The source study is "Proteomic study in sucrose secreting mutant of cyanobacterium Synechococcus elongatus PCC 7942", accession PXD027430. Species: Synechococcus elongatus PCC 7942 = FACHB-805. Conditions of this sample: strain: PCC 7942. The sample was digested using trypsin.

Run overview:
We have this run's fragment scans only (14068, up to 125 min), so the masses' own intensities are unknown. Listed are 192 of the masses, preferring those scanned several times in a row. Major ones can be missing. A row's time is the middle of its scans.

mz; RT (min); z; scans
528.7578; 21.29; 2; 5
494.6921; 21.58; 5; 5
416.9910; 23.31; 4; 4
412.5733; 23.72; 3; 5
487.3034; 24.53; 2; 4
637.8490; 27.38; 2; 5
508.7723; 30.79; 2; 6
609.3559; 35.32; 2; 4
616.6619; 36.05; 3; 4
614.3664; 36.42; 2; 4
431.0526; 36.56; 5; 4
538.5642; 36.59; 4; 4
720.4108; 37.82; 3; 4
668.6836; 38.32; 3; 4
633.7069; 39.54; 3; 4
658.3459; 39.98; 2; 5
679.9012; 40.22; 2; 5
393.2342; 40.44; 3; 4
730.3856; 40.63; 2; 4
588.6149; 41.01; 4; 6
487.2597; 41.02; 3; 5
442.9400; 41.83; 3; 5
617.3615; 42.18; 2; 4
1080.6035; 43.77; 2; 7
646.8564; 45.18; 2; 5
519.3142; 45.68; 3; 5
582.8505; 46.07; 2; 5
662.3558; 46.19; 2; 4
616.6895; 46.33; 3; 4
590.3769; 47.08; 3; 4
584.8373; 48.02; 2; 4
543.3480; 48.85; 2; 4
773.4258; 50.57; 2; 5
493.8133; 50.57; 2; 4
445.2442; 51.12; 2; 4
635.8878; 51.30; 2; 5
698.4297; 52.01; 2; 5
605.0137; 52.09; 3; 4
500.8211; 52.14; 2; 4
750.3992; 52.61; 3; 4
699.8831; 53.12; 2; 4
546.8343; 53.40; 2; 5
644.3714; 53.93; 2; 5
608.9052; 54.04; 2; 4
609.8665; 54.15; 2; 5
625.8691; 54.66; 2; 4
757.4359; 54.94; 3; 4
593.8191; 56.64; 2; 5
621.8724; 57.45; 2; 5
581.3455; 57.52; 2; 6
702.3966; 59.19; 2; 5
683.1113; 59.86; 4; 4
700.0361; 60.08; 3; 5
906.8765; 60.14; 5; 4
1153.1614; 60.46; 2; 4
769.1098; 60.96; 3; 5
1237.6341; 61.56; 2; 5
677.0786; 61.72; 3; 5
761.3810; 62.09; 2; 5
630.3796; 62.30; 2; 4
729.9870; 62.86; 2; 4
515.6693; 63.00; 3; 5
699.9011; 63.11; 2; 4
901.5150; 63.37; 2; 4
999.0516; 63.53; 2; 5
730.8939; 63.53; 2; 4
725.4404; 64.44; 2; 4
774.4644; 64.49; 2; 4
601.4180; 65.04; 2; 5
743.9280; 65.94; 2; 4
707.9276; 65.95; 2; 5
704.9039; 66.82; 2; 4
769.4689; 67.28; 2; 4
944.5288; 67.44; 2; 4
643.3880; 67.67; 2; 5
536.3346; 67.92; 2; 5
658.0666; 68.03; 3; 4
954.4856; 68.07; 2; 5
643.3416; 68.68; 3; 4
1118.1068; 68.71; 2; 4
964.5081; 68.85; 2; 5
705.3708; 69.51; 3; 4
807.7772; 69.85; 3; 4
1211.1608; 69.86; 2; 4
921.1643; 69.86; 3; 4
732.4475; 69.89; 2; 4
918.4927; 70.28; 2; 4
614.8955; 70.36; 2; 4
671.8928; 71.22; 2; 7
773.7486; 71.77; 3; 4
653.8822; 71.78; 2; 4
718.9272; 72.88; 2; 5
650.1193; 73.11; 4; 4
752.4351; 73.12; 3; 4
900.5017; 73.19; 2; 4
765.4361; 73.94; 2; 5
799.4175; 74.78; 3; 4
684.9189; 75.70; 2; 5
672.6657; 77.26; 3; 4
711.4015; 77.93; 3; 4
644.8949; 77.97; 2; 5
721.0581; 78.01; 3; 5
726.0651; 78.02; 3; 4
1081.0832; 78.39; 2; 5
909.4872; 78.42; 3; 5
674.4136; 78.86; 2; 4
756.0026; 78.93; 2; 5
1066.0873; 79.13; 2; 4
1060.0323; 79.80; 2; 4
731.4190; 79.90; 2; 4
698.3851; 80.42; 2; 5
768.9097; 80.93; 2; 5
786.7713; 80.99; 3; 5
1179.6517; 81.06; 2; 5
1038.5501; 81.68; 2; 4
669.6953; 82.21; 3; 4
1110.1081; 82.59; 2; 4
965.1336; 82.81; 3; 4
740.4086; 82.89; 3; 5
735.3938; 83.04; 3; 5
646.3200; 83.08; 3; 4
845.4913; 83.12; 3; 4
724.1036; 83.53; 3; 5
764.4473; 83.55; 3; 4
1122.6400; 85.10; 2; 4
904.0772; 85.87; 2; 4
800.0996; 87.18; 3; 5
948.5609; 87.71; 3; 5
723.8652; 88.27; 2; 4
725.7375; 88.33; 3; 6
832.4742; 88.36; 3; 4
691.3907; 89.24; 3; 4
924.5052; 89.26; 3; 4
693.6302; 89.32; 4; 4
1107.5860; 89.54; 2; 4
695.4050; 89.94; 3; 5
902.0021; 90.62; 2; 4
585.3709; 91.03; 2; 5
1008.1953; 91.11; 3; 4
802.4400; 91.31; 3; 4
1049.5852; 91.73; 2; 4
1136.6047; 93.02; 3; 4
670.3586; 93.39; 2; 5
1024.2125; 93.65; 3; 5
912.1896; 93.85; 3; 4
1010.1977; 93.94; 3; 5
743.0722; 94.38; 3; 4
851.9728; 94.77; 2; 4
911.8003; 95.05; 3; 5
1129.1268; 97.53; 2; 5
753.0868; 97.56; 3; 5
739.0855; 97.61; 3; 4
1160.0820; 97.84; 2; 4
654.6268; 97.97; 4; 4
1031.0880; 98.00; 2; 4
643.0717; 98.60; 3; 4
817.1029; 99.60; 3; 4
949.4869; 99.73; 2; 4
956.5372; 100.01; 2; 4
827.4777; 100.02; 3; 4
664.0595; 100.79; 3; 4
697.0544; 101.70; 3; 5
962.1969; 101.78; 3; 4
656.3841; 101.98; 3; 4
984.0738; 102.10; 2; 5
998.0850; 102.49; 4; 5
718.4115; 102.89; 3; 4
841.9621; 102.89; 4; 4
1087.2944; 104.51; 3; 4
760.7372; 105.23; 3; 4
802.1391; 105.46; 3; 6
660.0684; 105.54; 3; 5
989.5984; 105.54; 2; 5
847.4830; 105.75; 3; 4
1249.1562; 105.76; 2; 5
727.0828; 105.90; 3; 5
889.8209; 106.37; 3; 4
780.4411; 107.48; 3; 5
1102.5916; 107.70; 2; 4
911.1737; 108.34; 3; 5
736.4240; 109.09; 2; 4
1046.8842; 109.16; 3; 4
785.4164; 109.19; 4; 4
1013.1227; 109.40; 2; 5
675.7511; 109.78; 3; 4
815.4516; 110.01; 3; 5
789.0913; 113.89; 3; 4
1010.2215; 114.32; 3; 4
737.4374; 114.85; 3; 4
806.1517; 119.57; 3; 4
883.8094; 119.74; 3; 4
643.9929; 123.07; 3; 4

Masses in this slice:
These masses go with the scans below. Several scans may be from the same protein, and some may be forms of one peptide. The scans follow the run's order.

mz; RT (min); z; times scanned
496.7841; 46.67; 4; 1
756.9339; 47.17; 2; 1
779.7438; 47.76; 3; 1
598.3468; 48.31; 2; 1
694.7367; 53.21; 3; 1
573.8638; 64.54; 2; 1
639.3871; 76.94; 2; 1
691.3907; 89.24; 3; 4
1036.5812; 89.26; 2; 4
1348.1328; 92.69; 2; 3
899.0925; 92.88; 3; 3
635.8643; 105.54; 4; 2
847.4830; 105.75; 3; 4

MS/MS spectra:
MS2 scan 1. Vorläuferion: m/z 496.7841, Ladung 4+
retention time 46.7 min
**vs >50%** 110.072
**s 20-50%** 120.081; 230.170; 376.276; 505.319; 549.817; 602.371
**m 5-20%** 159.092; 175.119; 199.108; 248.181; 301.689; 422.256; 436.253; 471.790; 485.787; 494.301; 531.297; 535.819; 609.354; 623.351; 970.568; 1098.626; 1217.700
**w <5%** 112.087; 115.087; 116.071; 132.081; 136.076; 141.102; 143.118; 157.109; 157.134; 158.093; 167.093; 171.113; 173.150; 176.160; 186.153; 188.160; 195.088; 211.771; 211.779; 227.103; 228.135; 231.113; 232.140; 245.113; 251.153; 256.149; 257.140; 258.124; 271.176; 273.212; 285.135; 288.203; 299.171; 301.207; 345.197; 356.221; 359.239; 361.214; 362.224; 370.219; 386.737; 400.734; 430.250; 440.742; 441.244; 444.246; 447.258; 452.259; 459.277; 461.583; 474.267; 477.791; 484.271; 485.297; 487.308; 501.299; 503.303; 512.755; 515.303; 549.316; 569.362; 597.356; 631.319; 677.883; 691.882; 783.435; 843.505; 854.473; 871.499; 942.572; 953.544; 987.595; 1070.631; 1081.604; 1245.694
Rank 1: [TMT6plex]-DRLWAVQFHPEK[TMT6plex], probability 99%
Source protein: Imidazole glycerol phosphate synthase subunit HisH (hisH, Q31N58)
Fragment matches: imm H at 110.072 | imm F at 120.081 | b7 2+ at 549.817 | y3 at 602.371 | y1 at 376.276 | y2 at 505.319 | tag ion at 230.170 | y3 2+ at 301.689 | b6 2+ at 485.787 | b5 2+ at 436.253 | b7 at 1098.626 | imm W at 159.092 | PE-CO internal at 199.108 | a8 at 1217.700 | b6 at 970.568 | b8 2+ at 623.351 | y2-H2O at 487.308 | b5 at 871.499 | b3-NH3 at 597.356 | b5-NH3 at 854.473 | b2-NH3 at 484.271 | a7 at 1070.631 | a6 at 942.572 | FH-CO internal at 257.140 | b2 2+ at 251.153 | b1 at 345.197 | PE internal at 227.103 | imm R-NH3 at 112.087 | b8 at 1245.694 | b4 2+ at 400.734 | b4-NH3 at 783.435 | AV-CO internal at 143.118 | VQ internal at 228.135 | y4 2+ at 370.219 | b6-NH3 at 953.544 | AVQ internal at 299.171 | y4-H2O 2+ at 361.214 | b2 at 501.299 | a5 at 843.505 | FH internal at 285.135 | WA internal at 258.124 | b9 2+ at 691.882 | AV internal at 171.113 | b7-NH3 at 1081.604

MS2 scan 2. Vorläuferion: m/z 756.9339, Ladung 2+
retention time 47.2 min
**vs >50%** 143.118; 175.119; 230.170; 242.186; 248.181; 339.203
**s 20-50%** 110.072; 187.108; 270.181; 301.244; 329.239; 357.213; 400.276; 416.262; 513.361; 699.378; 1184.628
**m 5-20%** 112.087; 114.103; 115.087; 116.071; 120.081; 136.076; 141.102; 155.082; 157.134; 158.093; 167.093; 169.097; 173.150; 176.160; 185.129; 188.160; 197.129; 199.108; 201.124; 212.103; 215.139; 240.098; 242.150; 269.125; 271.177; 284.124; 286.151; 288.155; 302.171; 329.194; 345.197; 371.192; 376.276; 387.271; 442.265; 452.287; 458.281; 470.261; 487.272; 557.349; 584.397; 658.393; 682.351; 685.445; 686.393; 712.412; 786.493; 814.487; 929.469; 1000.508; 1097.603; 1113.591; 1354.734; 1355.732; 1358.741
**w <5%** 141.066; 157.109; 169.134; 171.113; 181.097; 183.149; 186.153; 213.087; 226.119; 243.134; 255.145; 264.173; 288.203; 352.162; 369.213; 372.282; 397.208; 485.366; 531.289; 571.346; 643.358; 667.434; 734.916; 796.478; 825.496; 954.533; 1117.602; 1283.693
Rank 1: [TMT6plex]-VALATEPADLQR, probability 99%
Source protein: Biopolymer transport ExbD like protein (Synpcc7942_2428, Q31KG1)
Fragment matches: tag ion at 230.170 | y1 at 175.119 | y3 at 416.262 | b2 at 400.276 | b1 at 329.239 | y6 at 699.378 | ALAT internal at 357.213 | a1 at 301.244 | b3 at 513.361 | y11 at 1184.628 | b6 at 814.487 | PAD internal at 284.124 | b4 at 584.397 | y1-NH3 at 158.093 | b5 at 685.445 | y9 at 1000.508 | imm R-NH3 at 112.087 | b9 at 1097.603 | y2-NH3 at 286.151 | y10 at 1113.591 | y8 at 929.469 | a6 at 786.493 | y6-NH3 at 682.351 | b6-H2O at 796.478 | a3 at 485.366 | a2 at 372.282 | PADL internal at 397.208 | y1-H2O at 157.109 | b5-H2O at 667.434 | y4 at 531.289

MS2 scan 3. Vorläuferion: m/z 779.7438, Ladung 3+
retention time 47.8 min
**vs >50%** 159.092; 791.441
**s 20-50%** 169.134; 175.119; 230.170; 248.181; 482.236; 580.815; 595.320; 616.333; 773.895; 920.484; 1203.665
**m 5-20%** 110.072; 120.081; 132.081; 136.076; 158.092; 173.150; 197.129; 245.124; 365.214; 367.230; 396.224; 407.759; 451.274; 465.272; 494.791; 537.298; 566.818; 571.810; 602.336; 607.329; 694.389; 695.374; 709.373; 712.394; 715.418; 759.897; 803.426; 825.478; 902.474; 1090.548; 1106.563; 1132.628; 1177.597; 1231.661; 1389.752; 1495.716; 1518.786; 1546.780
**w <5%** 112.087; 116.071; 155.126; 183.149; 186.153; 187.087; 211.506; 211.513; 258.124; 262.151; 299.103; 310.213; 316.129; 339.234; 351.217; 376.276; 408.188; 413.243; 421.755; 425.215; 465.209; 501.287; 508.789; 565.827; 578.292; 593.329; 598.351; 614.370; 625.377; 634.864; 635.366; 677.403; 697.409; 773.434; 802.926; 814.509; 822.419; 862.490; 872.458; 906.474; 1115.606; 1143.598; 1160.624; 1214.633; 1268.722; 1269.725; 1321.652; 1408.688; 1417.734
Rank 1: [TMT6plex]-TRQNISSGSAWEPVLGYSR, probability 99%
Source protein: Uncharacterized protein (Synpcc7942_2408, Q31KI1)
Fragment matches: y7 at 791.441 | imm W at 159.092 | b9 2+ at 580.815 | tag ion at 230.170 | y1 at 175.119 | b10 2+ at 616.333 | y5 at 595.320 | b12 2+ at 773.895 | PV-CO internal at 169.134 | y4 at 482.236 | a10 at 1203.665 | y8 at 920.484 | PV internal at 197.129 | b10 at 1231.661 | imm Y at 136.076 | y9 at 1106.563 | y6 at 694.389 | b11 2+ at 709.373 | b8 2+ at 537.298 | b4-NH3 at 712.394 | b9-H2O 2+ at 571.810 | y2-NH3 at 245.124 | b4 2+ at 365.214 | b10-H2O 2+ at 607.329 | y1-NH3 at 158.092 | b6 2+ at 465.272 | a11 at 1389.752 | y8-H2O at 902.474 | a12 at 1518.786 | y10 at 1177.597 | b5-NH3 at 825.478 | b12 at 1546.780 | a9 at 1132.628 | y14 at 1495.716 | y7 2+ at 396.224 | y2 at 262.151 | b13 2+ at 822.419 | b9 at 1160.624 | imm R-NH3 at 112.087 | WE internal at 316.129 | AW internal at 258.124 | b7 2+ at 508.789 | b11 at 1417.734 | b10-NH3 at 1214.633 | y5-NH3 at 578.292 | PVL internal at 310.213 | y13 at 1408.688 | y12 at 1321.652 | y7-H2O at 773.434 | b9-NH3 at 1143.598 | y3 at 425.215 | y4-NH3 at 465.209 | b3-NH3 at 598.351 | b5-NH3 2+ at 413.243 | y3-NH3 at 408.188 | b5 2+ at 421.755

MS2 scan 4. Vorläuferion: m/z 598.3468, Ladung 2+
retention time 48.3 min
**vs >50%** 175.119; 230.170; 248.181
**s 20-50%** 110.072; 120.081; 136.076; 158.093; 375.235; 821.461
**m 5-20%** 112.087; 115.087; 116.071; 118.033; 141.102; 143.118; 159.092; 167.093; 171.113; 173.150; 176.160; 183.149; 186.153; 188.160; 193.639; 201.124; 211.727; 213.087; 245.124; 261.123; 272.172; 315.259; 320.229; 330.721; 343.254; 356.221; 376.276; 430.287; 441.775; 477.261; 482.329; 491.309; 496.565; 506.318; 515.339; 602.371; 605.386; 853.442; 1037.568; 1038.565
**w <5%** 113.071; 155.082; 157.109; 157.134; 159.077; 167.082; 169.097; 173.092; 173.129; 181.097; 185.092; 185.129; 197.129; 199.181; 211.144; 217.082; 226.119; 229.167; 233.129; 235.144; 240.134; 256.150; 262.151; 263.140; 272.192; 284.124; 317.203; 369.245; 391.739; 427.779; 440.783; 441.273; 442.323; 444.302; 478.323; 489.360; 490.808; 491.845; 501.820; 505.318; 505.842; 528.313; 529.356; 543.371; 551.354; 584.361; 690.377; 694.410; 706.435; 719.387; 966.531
Rank 1: [TMT6plex]-LYVTDISR, probability 99%
Source protein: Uncharacterized protein (Synpcc7942_2408, Q31KI1)
Fragment matches: tag ion at 230.170 | y1 at 175.119 | y3 at 375.235 | b5 at 821.461 | imm Y at 136.076 | y1-NH3 at 158.093 | b1 at 343.254 | b2 at 506.318 | a1 at 315.259 | imm R-NH3 at 112.087 | y2-NH3 at 245.124 | y7 at 853.442 | b3 at 605.386 | y2 at 262.151 | y6 at 690.377 | y1-H2O at 157.109 | a2 at 478.323 | b4 at 706.435

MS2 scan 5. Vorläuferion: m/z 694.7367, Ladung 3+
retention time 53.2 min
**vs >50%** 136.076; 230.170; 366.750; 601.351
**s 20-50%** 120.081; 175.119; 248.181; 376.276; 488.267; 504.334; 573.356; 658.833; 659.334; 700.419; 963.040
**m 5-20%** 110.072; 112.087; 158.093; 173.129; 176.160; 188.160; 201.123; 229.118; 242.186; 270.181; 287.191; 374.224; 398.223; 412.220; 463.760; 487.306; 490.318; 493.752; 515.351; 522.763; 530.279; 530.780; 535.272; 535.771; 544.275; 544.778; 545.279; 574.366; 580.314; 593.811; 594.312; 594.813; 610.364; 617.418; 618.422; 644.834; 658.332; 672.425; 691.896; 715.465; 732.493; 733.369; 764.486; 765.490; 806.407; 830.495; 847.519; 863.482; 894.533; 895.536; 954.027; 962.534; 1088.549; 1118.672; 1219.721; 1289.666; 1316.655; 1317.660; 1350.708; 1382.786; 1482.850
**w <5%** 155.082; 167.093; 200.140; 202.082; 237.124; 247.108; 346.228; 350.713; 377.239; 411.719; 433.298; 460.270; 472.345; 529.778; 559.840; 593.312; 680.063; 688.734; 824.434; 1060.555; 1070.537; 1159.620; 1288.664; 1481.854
Rank 1: [TMT6plex]-GSNLVYTGTLDSLK[TMT6plex]R, probability 99%
Source protein: Translation initiation factor IF-2 (infB, Q31LL9)
Fragment matches: tag ion at 230.170 | b4 at 601.351 | y4 2+ at 366.750 | imm Y at 136.076 | b5 at 700.419 | y1 at 175.119 | b3 at 488.267 | a4 at 573.356 | y4 at 732.493 | y10 at 1382.786 | b6 at 863.482 | y9 at 1219.721 | y8 at 1118.672 | y9 2+ at 610.364 | y10 2+ at 691.896 | y4-NH3 at 715.465 | b1 at 287.191 | y1-NH3 at 158.093 | imm R-NH3 at 112.087 | y2-NH3 at 515.351 | a5 at 672.425 | y5 at 847.519 | b2 at 374.224 | b11 at 1350.708 | y5-NH3 at 830.495 | y11 iso1 at 1482.850 | y8 2+ at 559.840 | y11 at 1481.854 | p-H2O 3+ at 688.734 | a3 at 460.270 | a2 at 346.228

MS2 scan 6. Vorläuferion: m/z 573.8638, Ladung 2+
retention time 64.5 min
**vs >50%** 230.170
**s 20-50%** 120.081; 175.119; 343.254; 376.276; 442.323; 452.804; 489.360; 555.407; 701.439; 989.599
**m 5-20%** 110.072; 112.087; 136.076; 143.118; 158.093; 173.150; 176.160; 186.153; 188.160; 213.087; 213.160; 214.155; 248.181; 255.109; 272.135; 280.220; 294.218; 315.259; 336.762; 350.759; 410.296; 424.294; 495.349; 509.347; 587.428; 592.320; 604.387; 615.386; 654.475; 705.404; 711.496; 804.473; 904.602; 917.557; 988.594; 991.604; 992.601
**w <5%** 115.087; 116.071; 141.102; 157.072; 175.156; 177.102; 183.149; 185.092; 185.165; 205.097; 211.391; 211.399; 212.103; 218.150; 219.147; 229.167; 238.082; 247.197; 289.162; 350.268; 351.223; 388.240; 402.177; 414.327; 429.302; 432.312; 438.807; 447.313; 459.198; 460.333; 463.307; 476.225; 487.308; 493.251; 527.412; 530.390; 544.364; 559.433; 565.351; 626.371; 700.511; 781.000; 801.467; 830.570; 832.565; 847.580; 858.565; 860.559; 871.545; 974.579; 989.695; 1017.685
Rank 1: [TMT6plex]-LVLVGFNR, probability 99%
Source protein: Biopolymer transport ExbD like protein (Synpcc7942_2428, Q31KG1)
Fragment matches: tag ion at 230.170 | b1 at 343.254 | imm F at 120.081 | y1 at 175.119 | b2 at 442.323 | b3 at 555.407 | b5 at 711.496 | a1 at 315.259 | y7 at 804.473 | y2-NH3 at 272.135 | y1-NH3 at 158.093 | b4 at 654.475 | y6 at 705.404 | imm R-NH3 at 112.087 | y5 at 592.320 | y4 at 493.251 | a2 at 414.327 | y4-NH3 at 476.225 | b6 at 858.565 | a6 at 830.570 | a3 at 527.412 | y2 at 289.162 | p-NH3 2+ at 565.351
Looks chimeric with: [TMT6plex]-K[TMT6plex]IFGLPDLK[TMT6plex], 3+, precursor 573.38. Ions: y1 at 376.276 | y2 at 489.360 | y3 at 604.387 | b2 at 700.511 | y4 at 701.439 | b3 at 847.580 | y6 at 871.545 | b4 at 904.602 | b5 at 1017.685

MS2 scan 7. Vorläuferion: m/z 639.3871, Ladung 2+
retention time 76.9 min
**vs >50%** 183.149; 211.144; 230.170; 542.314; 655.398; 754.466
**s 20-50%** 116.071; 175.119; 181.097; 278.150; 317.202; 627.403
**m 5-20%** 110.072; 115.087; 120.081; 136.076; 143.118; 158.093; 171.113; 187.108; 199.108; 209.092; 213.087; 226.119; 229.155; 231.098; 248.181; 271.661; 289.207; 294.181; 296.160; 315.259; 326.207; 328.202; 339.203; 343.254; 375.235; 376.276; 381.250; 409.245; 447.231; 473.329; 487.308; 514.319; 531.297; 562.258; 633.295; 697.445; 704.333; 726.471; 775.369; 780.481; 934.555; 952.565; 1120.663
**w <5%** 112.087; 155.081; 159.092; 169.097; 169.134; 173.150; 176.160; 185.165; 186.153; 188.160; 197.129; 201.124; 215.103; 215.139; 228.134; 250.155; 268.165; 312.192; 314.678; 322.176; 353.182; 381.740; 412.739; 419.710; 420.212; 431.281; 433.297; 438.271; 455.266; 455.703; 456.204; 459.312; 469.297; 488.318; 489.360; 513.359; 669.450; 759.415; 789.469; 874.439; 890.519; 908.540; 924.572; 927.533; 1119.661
Rank 1: [TMT6plex]-SPQLVPTPLP, probability 99%
Source protein: Biopolymer transport ExbD like protein (Synpcc7942_2428, Q31KG1)
Fragment matches: b4 at 655.398 | b5 at 754.466 | b3 at 542.314 | tag ion at 230.170 | y2-H2O at 211.144 | y1 at 116.071 | a4 at 627.403 | b1 at 317.202 | PTP-H2O internal at 278.150 | a5 at 726.471 | y3 at 326.207 | PQL internal at 339.203 | TPL-H2O internal at 294.181 | b7 at 952.565 | y4-H2O at 409.245 | a3 at 514.319 | b7-H2O at 934.555 | y2 at 229.155 | a1 at 289.207 | PTP internal at 296.160 | PQLV internal at 438.271 | a7 at 924.572 | TPL internal at 312.192

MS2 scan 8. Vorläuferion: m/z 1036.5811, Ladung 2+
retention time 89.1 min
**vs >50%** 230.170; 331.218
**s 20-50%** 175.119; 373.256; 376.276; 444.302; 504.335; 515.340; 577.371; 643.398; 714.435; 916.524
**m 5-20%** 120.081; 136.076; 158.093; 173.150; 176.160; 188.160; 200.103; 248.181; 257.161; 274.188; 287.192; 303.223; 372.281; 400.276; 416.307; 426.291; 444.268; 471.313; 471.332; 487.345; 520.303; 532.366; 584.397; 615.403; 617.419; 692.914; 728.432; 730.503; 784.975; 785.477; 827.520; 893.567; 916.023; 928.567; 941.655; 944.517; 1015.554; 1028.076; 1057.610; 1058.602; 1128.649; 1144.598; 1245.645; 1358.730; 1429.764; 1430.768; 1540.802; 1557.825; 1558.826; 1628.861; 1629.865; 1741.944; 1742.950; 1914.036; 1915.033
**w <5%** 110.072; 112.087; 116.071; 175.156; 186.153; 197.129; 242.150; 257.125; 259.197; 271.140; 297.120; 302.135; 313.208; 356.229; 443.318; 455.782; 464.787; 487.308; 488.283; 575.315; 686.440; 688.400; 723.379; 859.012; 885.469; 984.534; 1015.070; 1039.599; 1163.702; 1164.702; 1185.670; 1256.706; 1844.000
Rank 1: [TMT6plex]-TIAQALTEAGAQLSDVVR, probability 99%
Source protein: Uncharacterized protein (Synpcc7942_2408, Q31KI1)
Fragment matches: tag ion at 230.170 | b1 at 331.218 | y3 at 373.256 | y1 at 175.119 | b4 at 643.398 | b5 at 714.435 | b2 at 444.302 | b3 at 515.340 | b6 at 827.520 | y10 at 1015.554 | y16 iso1 at 1629.865 | a1 at 303.223 | y12 at 1245.645 | a2 at 416.307 | y14 iso1 at 1430.768 | y13 at 1358.730 | y14 at 1429.764 | y16 at 1628.861 | a4 at 615.403 | y9 at 944.517 | y17 iso1 at 1742.950 | p-NH3 2+ at 1028.076 | y15 iso1 at 1558.826 | b8 at 1057.610 | y11 at 1144.598 | b7 at 928.567 | b2-H2O at 426.291 | y15 at 1557.825 | AQ internal at 200.103 | y2-NH3 at 257.161 | b9 at 1128.649 | y17 at 1741.944 | y1-NH3 at 158.093 | y15-NH3 at 1540.802 | y2 at 274.188 | a3 at 487.345 | AQA internal at 271.140 | y6 at 688.400 | b11 at 1256.706 | b10 at 1185.670 | a5 at 686.440 | TEA internal at 302.135 | y5 at 575.315 | y4 at 488.283 | QL internal at 242.150 | GAQ internal at 257.125 | imm R-NH3 at 112.087 | b8-H2O at 1039.599 | y3-NH3 at 356.229
Looks chimeric with: [TMT6plex]-GLAIK[TMT6plex]PDSSGALFDLGNVYLIQK[TMT6plex], 3+, precursor 1036.28. Ions: y1 at 376.276 | b2 at 400.276 | b3 at 471.313 | y2 at 504.335 | b4 at 584.397 | y3 at 617.419 | y4 at 730.503 | y5 at 893.567 | b5 at 941.655 | y8 at 1163.702

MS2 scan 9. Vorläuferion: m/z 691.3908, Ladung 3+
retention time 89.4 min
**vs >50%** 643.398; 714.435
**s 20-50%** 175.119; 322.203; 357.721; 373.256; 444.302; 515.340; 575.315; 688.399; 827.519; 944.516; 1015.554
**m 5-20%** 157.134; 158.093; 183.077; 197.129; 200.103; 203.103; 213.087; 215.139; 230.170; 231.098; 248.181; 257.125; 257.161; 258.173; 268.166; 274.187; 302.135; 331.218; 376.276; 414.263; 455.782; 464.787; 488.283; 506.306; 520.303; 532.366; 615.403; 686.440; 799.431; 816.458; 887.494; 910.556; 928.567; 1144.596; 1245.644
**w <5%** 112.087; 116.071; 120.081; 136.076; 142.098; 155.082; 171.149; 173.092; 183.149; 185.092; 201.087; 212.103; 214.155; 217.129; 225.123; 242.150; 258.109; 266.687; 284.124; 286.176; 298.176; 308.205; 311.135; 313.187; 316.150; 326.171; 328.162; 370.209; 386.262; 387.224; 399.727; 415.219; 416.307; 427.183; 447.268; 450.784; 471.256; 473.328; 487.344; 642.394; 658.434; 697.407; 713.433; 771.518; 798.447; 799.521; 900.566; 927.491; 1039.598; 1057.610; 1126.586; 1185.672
The same neutral mass as scan 8, in a different charge state and at about the same time. Recurring here: that scan's y3, y4, y5, y6, y9, y10, y11 and y12.
Rank 1: [TMT6plex]-TIAQALTEAGAQLSDVVR, probability 99%
Source protein: Uncharacterized protein (Synpcc7942_2408, Q31KI1)
Fragment matches: b5 at 714.435 | b4 at 643.398 | b3 at 515.340 | y9 at 944.516 | y1 at 175.119 | y3 at 373.256 | y5 at 575.315 | y10 at 1015.554 | b6 at 827.519 | b2 at 444.302 | y6 at 688.399 | LT-H2O internal at 197.129 | ALT-H2O internal at 268.166 | y7 at 816.458 | TE internal at 231.098 | tag ion at 230.170 | y8 at 887.494 | b1 at 331.218 | AQ internal at 200.103 | y11 at 1144.596 | y12 at 1245.644 | y4 at 488.283 | a4 at 615.403 | TEA internal at 302.135 | b7-H2O at 910.556 | y7-NH3 at 799.431 | a5 at 686.440 | y2 at 274.187 | y2-NH3 at 257.161 | LT internal at 215.139 | GAQ internal at 257.125 | TE-H2O internal at 213.087 | EA-H2O internal at 183.077 | TE-CO internal at 203.103 | b7 at 928.567 | y1-NH3 at 158.093 | a2 at 416.307 | b8 at 1057.610 | AGAQ internal at 328.162 | b5-NH3 at 697.407 | ALT internal at 286.176 | y7-H2O at 798.447 | y7-H2O 2+ at 399.727 | EA internal at 201.087 | LSD internal at 316.150 | TEA-H2O internal at 284.124 | QL-CO internal at 214.155 | y11-H2O at 1126.586 | y9-NH3 at 927.491 | EA-CO internal at 173.092 | ALTE internal at 415.219 | QL internal at 242.150 | b8-H2O at 1039.598 | y4-NH3 at 471.256 | a6 at 799.521 | imm R-NH3 at 112.087 | EAG internal at 258.109 | IAQ internal at 313.187 | GAQL internal at 370.209 | a3 at 487.344 | b10 at 1185.672 | a7 at 900.566

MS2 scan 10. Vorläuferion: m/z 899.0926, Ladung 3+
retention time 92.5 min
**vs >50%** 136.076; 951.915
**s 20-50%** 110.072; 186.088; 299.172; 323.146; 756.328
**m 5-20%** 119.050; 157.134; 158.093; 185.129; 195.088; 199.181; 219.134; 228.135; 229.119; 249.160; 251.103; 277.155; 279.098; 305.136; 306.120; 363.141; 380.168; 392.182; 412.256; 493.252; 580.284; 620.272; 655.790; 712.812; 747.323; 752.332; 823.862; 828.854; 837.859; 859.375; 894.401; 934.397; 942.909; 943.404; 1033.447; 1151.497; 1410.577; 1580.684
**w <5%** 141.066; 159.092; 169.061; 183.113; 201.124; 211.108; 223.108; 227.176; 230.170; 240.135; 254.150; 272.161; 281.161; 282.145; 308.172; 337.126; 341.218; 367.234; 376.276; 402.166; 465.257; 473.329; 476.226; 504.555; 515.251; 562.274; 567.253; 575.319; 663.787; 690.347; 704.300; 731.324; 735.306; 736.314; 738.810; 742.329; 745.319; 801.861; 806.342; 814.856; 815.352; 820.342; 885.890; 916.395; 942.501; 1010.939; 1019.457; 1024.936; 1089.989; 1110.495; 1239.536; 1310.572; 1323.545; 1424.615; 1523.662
Rank 1: not identified

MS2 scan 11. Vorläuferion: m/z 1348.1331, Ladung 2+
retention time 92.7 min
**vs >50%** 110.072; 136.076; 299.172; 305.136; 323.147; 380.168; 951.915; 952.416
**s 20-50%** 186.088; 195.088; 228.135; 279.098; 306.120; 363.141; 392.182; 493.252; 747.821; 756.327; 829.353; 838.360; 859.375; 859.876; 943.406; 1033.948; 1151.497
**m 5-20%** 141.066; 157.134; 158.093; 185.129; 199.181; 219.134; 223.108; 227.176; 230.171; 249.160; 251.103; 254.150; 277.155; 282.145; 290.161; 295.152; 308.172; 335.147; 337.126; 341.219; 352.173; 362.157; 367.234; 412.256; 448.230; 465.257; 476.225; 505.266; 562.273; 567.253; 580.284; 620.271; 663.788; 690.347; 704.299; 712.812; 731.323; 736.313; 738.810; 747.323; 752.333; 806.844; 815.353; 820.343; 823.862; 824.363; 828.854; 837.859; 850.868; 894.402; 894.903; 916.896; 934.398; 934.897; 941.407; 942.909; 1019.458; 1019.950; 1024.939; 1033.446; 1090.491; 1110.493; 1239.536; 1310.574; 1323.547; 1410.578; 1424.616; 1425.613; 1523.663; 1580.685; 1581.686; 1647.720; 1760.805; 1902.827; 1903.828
Rank 1: [Acetyl]-MASTPQIAVVDYDM[Oxidation]GNLHSAC[Carbamidomethyl]K[TMT6plex], probability 25%; alternatively [Acetyl]-M[Oxidation]ASTPQIAVVDYDMGNLHSAC[Carbamidomethyl]K[TMT6plex], probability 20%
The fragments leave the site open.
Source protein: Imidazole glycerol phosphate synthase subunit HisH (hisH, Q31N58), if the peptide is right
Fragment matches for the leading candidate: imm H at 110.072 | imm Y at 136.076 | b21-H2O 2+ at 1151.497 | b14 iso1 at 1581.686 | b14 at 1580.685 | y11-NH3 at 1523.663 | tag ion at 230.171

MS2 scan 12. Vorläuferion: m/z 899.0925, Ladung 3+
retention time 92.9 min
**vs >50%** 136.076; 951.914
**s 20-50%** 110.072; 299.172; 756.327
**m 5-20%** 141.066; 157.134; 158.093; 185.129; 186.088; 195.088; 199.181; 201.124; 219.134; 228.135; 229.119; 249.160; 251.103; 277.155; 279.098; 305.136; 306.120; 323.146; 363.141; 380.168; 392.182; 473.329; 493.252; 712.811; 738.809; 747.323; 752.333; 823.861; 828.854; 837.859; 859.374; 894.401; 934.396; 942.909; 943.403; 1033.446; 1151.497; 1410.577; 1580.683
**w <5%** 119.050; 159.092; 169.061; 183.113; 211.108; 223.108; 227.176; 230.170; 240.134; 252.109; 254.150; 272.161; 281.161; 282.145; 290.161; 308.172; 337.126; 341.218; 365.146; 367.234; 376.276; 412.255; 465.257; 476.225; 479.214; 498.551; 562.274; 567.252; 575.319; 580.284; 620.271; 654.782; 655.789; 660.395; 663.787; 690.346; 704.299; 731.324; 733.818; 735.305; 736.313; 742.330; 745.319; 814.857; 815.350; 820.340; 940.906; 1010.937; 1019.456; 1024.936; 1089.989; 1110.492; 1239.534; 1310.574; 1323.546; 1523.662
Rank 1: no reliable match

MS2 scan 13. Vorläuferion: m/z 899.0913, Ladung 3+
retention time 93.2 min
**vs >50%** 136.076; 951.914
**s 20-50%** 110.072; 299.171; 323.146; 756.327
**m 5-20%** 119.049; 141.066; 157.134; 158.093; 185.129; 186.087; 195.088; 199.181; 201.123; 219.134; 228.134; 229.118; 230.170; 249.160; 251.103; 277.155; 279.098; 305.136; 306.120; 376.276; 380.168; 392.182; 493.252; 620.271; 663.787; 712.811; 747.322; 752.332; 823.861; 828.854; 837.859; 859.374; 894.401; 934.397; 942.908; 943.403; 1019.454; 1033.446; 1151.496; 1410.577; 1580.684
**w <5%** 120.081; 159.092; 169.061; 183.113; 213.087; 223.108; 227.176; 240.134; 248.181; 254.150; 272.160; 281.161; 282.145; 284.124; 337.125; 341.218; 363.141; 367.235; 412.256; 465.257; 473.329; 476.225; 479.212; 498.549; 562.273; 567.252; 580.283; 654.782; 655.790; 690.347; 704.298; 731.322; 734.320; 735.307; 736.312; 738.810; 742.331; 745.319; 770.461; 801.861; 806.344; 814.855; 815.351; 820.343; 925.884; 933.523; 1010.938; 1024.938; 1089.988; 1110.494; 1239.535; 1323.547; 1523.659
Rank 1: not identified

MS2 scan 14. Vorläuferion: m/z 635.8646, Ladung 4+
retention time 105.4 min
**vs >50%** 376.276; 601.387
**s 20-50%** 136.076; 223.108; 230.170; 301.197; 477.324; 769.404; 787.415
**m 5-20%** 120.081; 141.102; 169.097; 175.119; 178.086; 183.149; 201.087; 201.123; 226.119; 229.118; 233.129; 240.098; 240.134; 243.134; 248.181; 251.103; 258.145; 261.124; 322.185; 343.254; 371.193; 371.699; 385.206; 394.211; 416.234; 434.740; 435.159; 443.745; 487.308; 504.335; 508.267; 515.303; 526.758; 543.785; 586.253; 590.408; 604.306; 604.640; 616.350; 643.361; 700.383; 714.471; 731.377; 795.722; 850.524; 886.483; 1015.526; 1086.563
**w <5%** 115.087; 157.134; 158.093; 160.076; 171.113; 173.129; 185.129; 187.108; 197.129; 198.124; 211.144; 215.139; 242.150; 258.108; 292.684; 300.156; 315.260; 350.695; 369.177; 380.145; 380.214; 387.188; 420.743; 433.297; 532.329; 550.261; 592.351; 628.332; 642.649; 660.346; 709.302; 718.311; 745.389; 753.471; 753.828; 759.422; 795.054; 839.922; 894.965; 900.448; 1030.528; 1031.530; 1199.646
Rank 1: [TMT6plex]-ADVQGSVEAILGSLEQLPQK[TMT6plex], probability 99%
Source protein: Translation initiation factor IF-2 (infB, Q31LL9)
Fragment matches: y3 at 601.387 | y1 at 376.276 | tag ion at 230.170 | b6-H2O at 769.404 | b6 at 787.415 | y3 2+ at 301.197 | y2 at 504.335 | b9 at 1086.563 | b3 at 515.303 | b2 at 416.234 | b4 at 643.361 | b5 at 700.383 | LGS-H2O internal at 240.134 | b8 at 1015.526 | y4 at 714.471 | a3 at 487.308 | b7 at 886.483 | LGS internal at 258.145 | LEQ internal at 371.193 | VEA internal at 300.156 | SVEA internal at 387.188 | a6 at 759.422 | b10 at 1199.646 | y3-NH3 2+ at 292.684

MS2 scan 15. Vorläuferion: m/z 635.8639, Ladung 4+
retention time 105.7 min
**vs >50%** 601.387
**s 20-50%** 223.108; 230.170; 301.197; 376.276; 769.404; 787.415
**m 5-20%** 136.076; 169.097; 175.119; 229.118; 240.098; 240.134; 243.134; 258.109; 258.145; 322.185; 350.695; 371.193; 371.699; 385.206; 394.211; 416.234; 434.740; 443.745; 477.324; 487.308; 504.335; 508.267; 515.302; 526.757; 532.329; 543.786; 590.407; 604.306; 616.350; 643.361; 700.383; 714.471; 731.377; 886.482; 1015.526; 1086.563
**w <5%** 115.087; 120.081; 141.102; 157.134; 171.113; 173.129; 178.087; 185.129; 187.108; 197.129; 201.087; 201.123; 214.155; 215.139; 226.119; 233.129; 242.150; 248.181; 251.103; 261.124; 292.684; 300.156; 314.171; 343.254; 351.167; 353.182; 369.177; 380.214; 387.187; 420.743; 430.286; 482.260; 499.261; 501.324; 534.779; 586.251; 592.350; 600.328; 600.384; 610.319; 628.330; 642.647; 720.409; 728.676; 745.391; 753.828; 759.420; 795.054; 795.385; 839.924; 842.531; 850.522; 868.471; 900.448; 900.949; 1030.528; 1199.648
The same precursor as scan 14 and at about the same time. Recurring here: that scan's b8, b9, b10, y1, y2, y3, y3 2+ and y4.
Rank 1: [TMT6plex]-ADVQGSVEAILGSLEQLPQK[TMT6plex], probability 99%
Source protein: Translation initiation factor IF-2 (infB, Q31LL9)
Fragment matches: y3 at 601.387 | y1 at 376.276 | tag ion at 230.170 | b6-H2O at 769.404 | y3 2+ at 301.197 | b6 at 787.415 | b9 at 1086.563 | y2 at 504.335 | b3 at 515.302 | b2 at 416.234 | b4 at 643.361 | b5 at 700.383 | LGS-H2O internal at 240.134 | b8 at 1015.526 | b7 at 886.482 | VE internal at 229.118 | y4 at 714.471 | a3 at 487.308 | LE internal at 243.134 | SV-H2O internal at 169.097 | EQ internal at 258.109 | EQ-H2O internal at 240.098 | LGS internal at 258.145 | LEQ internal at 371.193 | b10 at 1199.648 | PQ internal at 226.119 | SL internal at 201.123 | a6 at 759.420 | EA internal at 201.087 | y3-NH3 2+ at 292.684 | SL-CO internal at 173.129 | SVEA internal at 387.187 | LE-CO internal at 215.139 | AI-CO internal at 157.134 | b7-H2O at 868.471 | VEA internal at 300.156 | AI internal at 185.129 | EAI internal at 314.171 | LEQ-H2O internal at 353.182 | LG internal at 171.113 | QL internal at 242.150 | SV internal at 187.108 | y5 at 842.531 | QL-CO internal at 214.155

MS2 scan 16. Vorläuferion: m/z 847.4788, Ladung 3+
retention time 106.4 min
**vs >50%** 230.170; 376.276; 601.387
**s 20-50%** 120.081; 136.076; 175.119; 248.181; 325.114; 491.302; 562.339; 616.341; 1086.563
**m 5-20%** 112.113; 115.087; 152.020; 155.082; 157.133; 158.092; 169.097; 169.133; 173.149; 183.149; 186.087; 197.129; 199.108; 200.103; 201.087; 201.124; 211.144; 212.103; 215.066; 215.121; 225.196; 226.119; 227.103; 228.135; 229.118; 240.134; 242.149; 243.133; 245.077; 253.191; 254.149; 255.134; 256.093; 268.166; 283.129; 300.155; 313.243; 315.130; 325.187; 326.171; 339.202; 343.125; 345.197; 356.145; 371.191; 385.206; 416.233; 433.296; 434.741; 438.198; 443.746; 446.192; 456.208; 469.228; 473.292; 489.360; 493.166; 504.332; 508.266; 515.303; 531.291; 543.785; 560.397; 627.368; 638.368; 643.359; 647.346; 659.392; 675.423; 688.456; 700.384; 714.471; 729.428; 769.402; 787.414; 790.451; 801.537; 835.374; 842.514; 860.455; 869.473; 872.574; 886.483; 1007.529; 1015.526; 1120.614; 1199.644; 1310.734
Same neutral mass as scan 15, in a different charge state. Recurring here: scan 15's b7, b8, b9, b10, y1, y2, y3 and y4.
Rank 1: [TMT6plex]-ADVQGSVEAILGSLEQLPQK[TMT6plex], probability 99%
Source protein: Translation initiation factor IF-2 (infB, Q31LL9)
Fragment matches: y1 at 376.276 | tag ion at 230.170 | y3 at 601.387 | b9 at 1086.563 | b6 at 787.414 | b8 at 1015.526 | b10 at 1199.644 | b3 at 515.303 | b6-H2O at 769.402 | y19 2+ at 1120.614 | b4 at 643.359 | y4 at 714.471 | QLP internal at 339.202 | b2 at 416.233 | b7 at 886.483 | b5 at 700.384 | y2 at 504.332 | LEQ internal at 371.191 | VEA internal at 300.155

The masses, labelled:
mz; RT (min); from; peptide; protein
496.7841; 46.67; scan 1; [TMT6plex]-DRLWAVQFHPEK[TMT6plex]; hisH
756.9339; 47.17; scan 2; [TMT6plex]-VALATEPADLQR; Biopolymer transport ExbD like protein (Q31KG1)
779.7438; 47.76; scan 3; [TMT6plex]-TRQNISSGSAWEPVLGYSR; Uncharacterized protein (Q31KI1)
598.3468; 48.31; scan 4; [TMT6plex]-LYVTDISR; Uncharacterized protein (Q31KI1)
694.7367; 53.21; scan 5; [TMT6plex]-GSNLVYTGTLDSLK[TMT6plex]R; infB
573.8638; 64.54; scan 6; [TMT6plex]-LVLVGFNR; Biopolymer transport ExbD like protein (Q31KG1)
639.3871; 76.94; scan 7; [TMT6plex]-SPQLVPTPLP; Biopolymer transport ExbD like protein (Q31KG1)
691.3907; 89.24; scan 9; [TMT6plex]-TIAQALTEAGAQLSDVVR; Uncharacterized protein (Q31KI1)
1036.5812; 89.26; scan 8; [TMT6plex]-TIAQALTEAGAQLSDVVR; Uncharacterized protein (Q31KI1)
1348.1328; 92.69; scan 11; [Acetyl]-MASTPQIAVVDYDM[Oxidation]GNLHSAC[Carbamidomethyl]K[TMT6plex] (only a guess); hisH, if the peptide is right
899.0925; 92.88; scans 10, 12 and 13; unknown; -
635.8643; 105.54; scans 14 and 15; [TMT6plex]-ADVQGSVEAILGSLEQLPQK[TMT6plex]; infB
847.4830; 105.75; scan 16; [TMT6plex]-ADVQGSVEAILGSLEQLPQK[TMT6plex]; infB

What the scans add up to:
- Scans 2, 6 and 7: 3 peptides of Biopolymer transport ExbD like protein (Synpcc7942_2428, Q31KG1). These scans cover residues 85-92 and 127-148 of its 148 residues.
- Scans 3, 4, 8 and 9: 3 peptides of Uncharacterized protein (Synpcc7942_2408, Q31KI1). These scans cover residues 2-20, 57-74 and 77-84 of its 128 residues.
- Scans 5, 14, 15 and 16: 2 peptides of Translation initiation factor IF-2 (infB, Q31LL9). These scans cover residues 835-854 and 972-986 of its 1030 residues.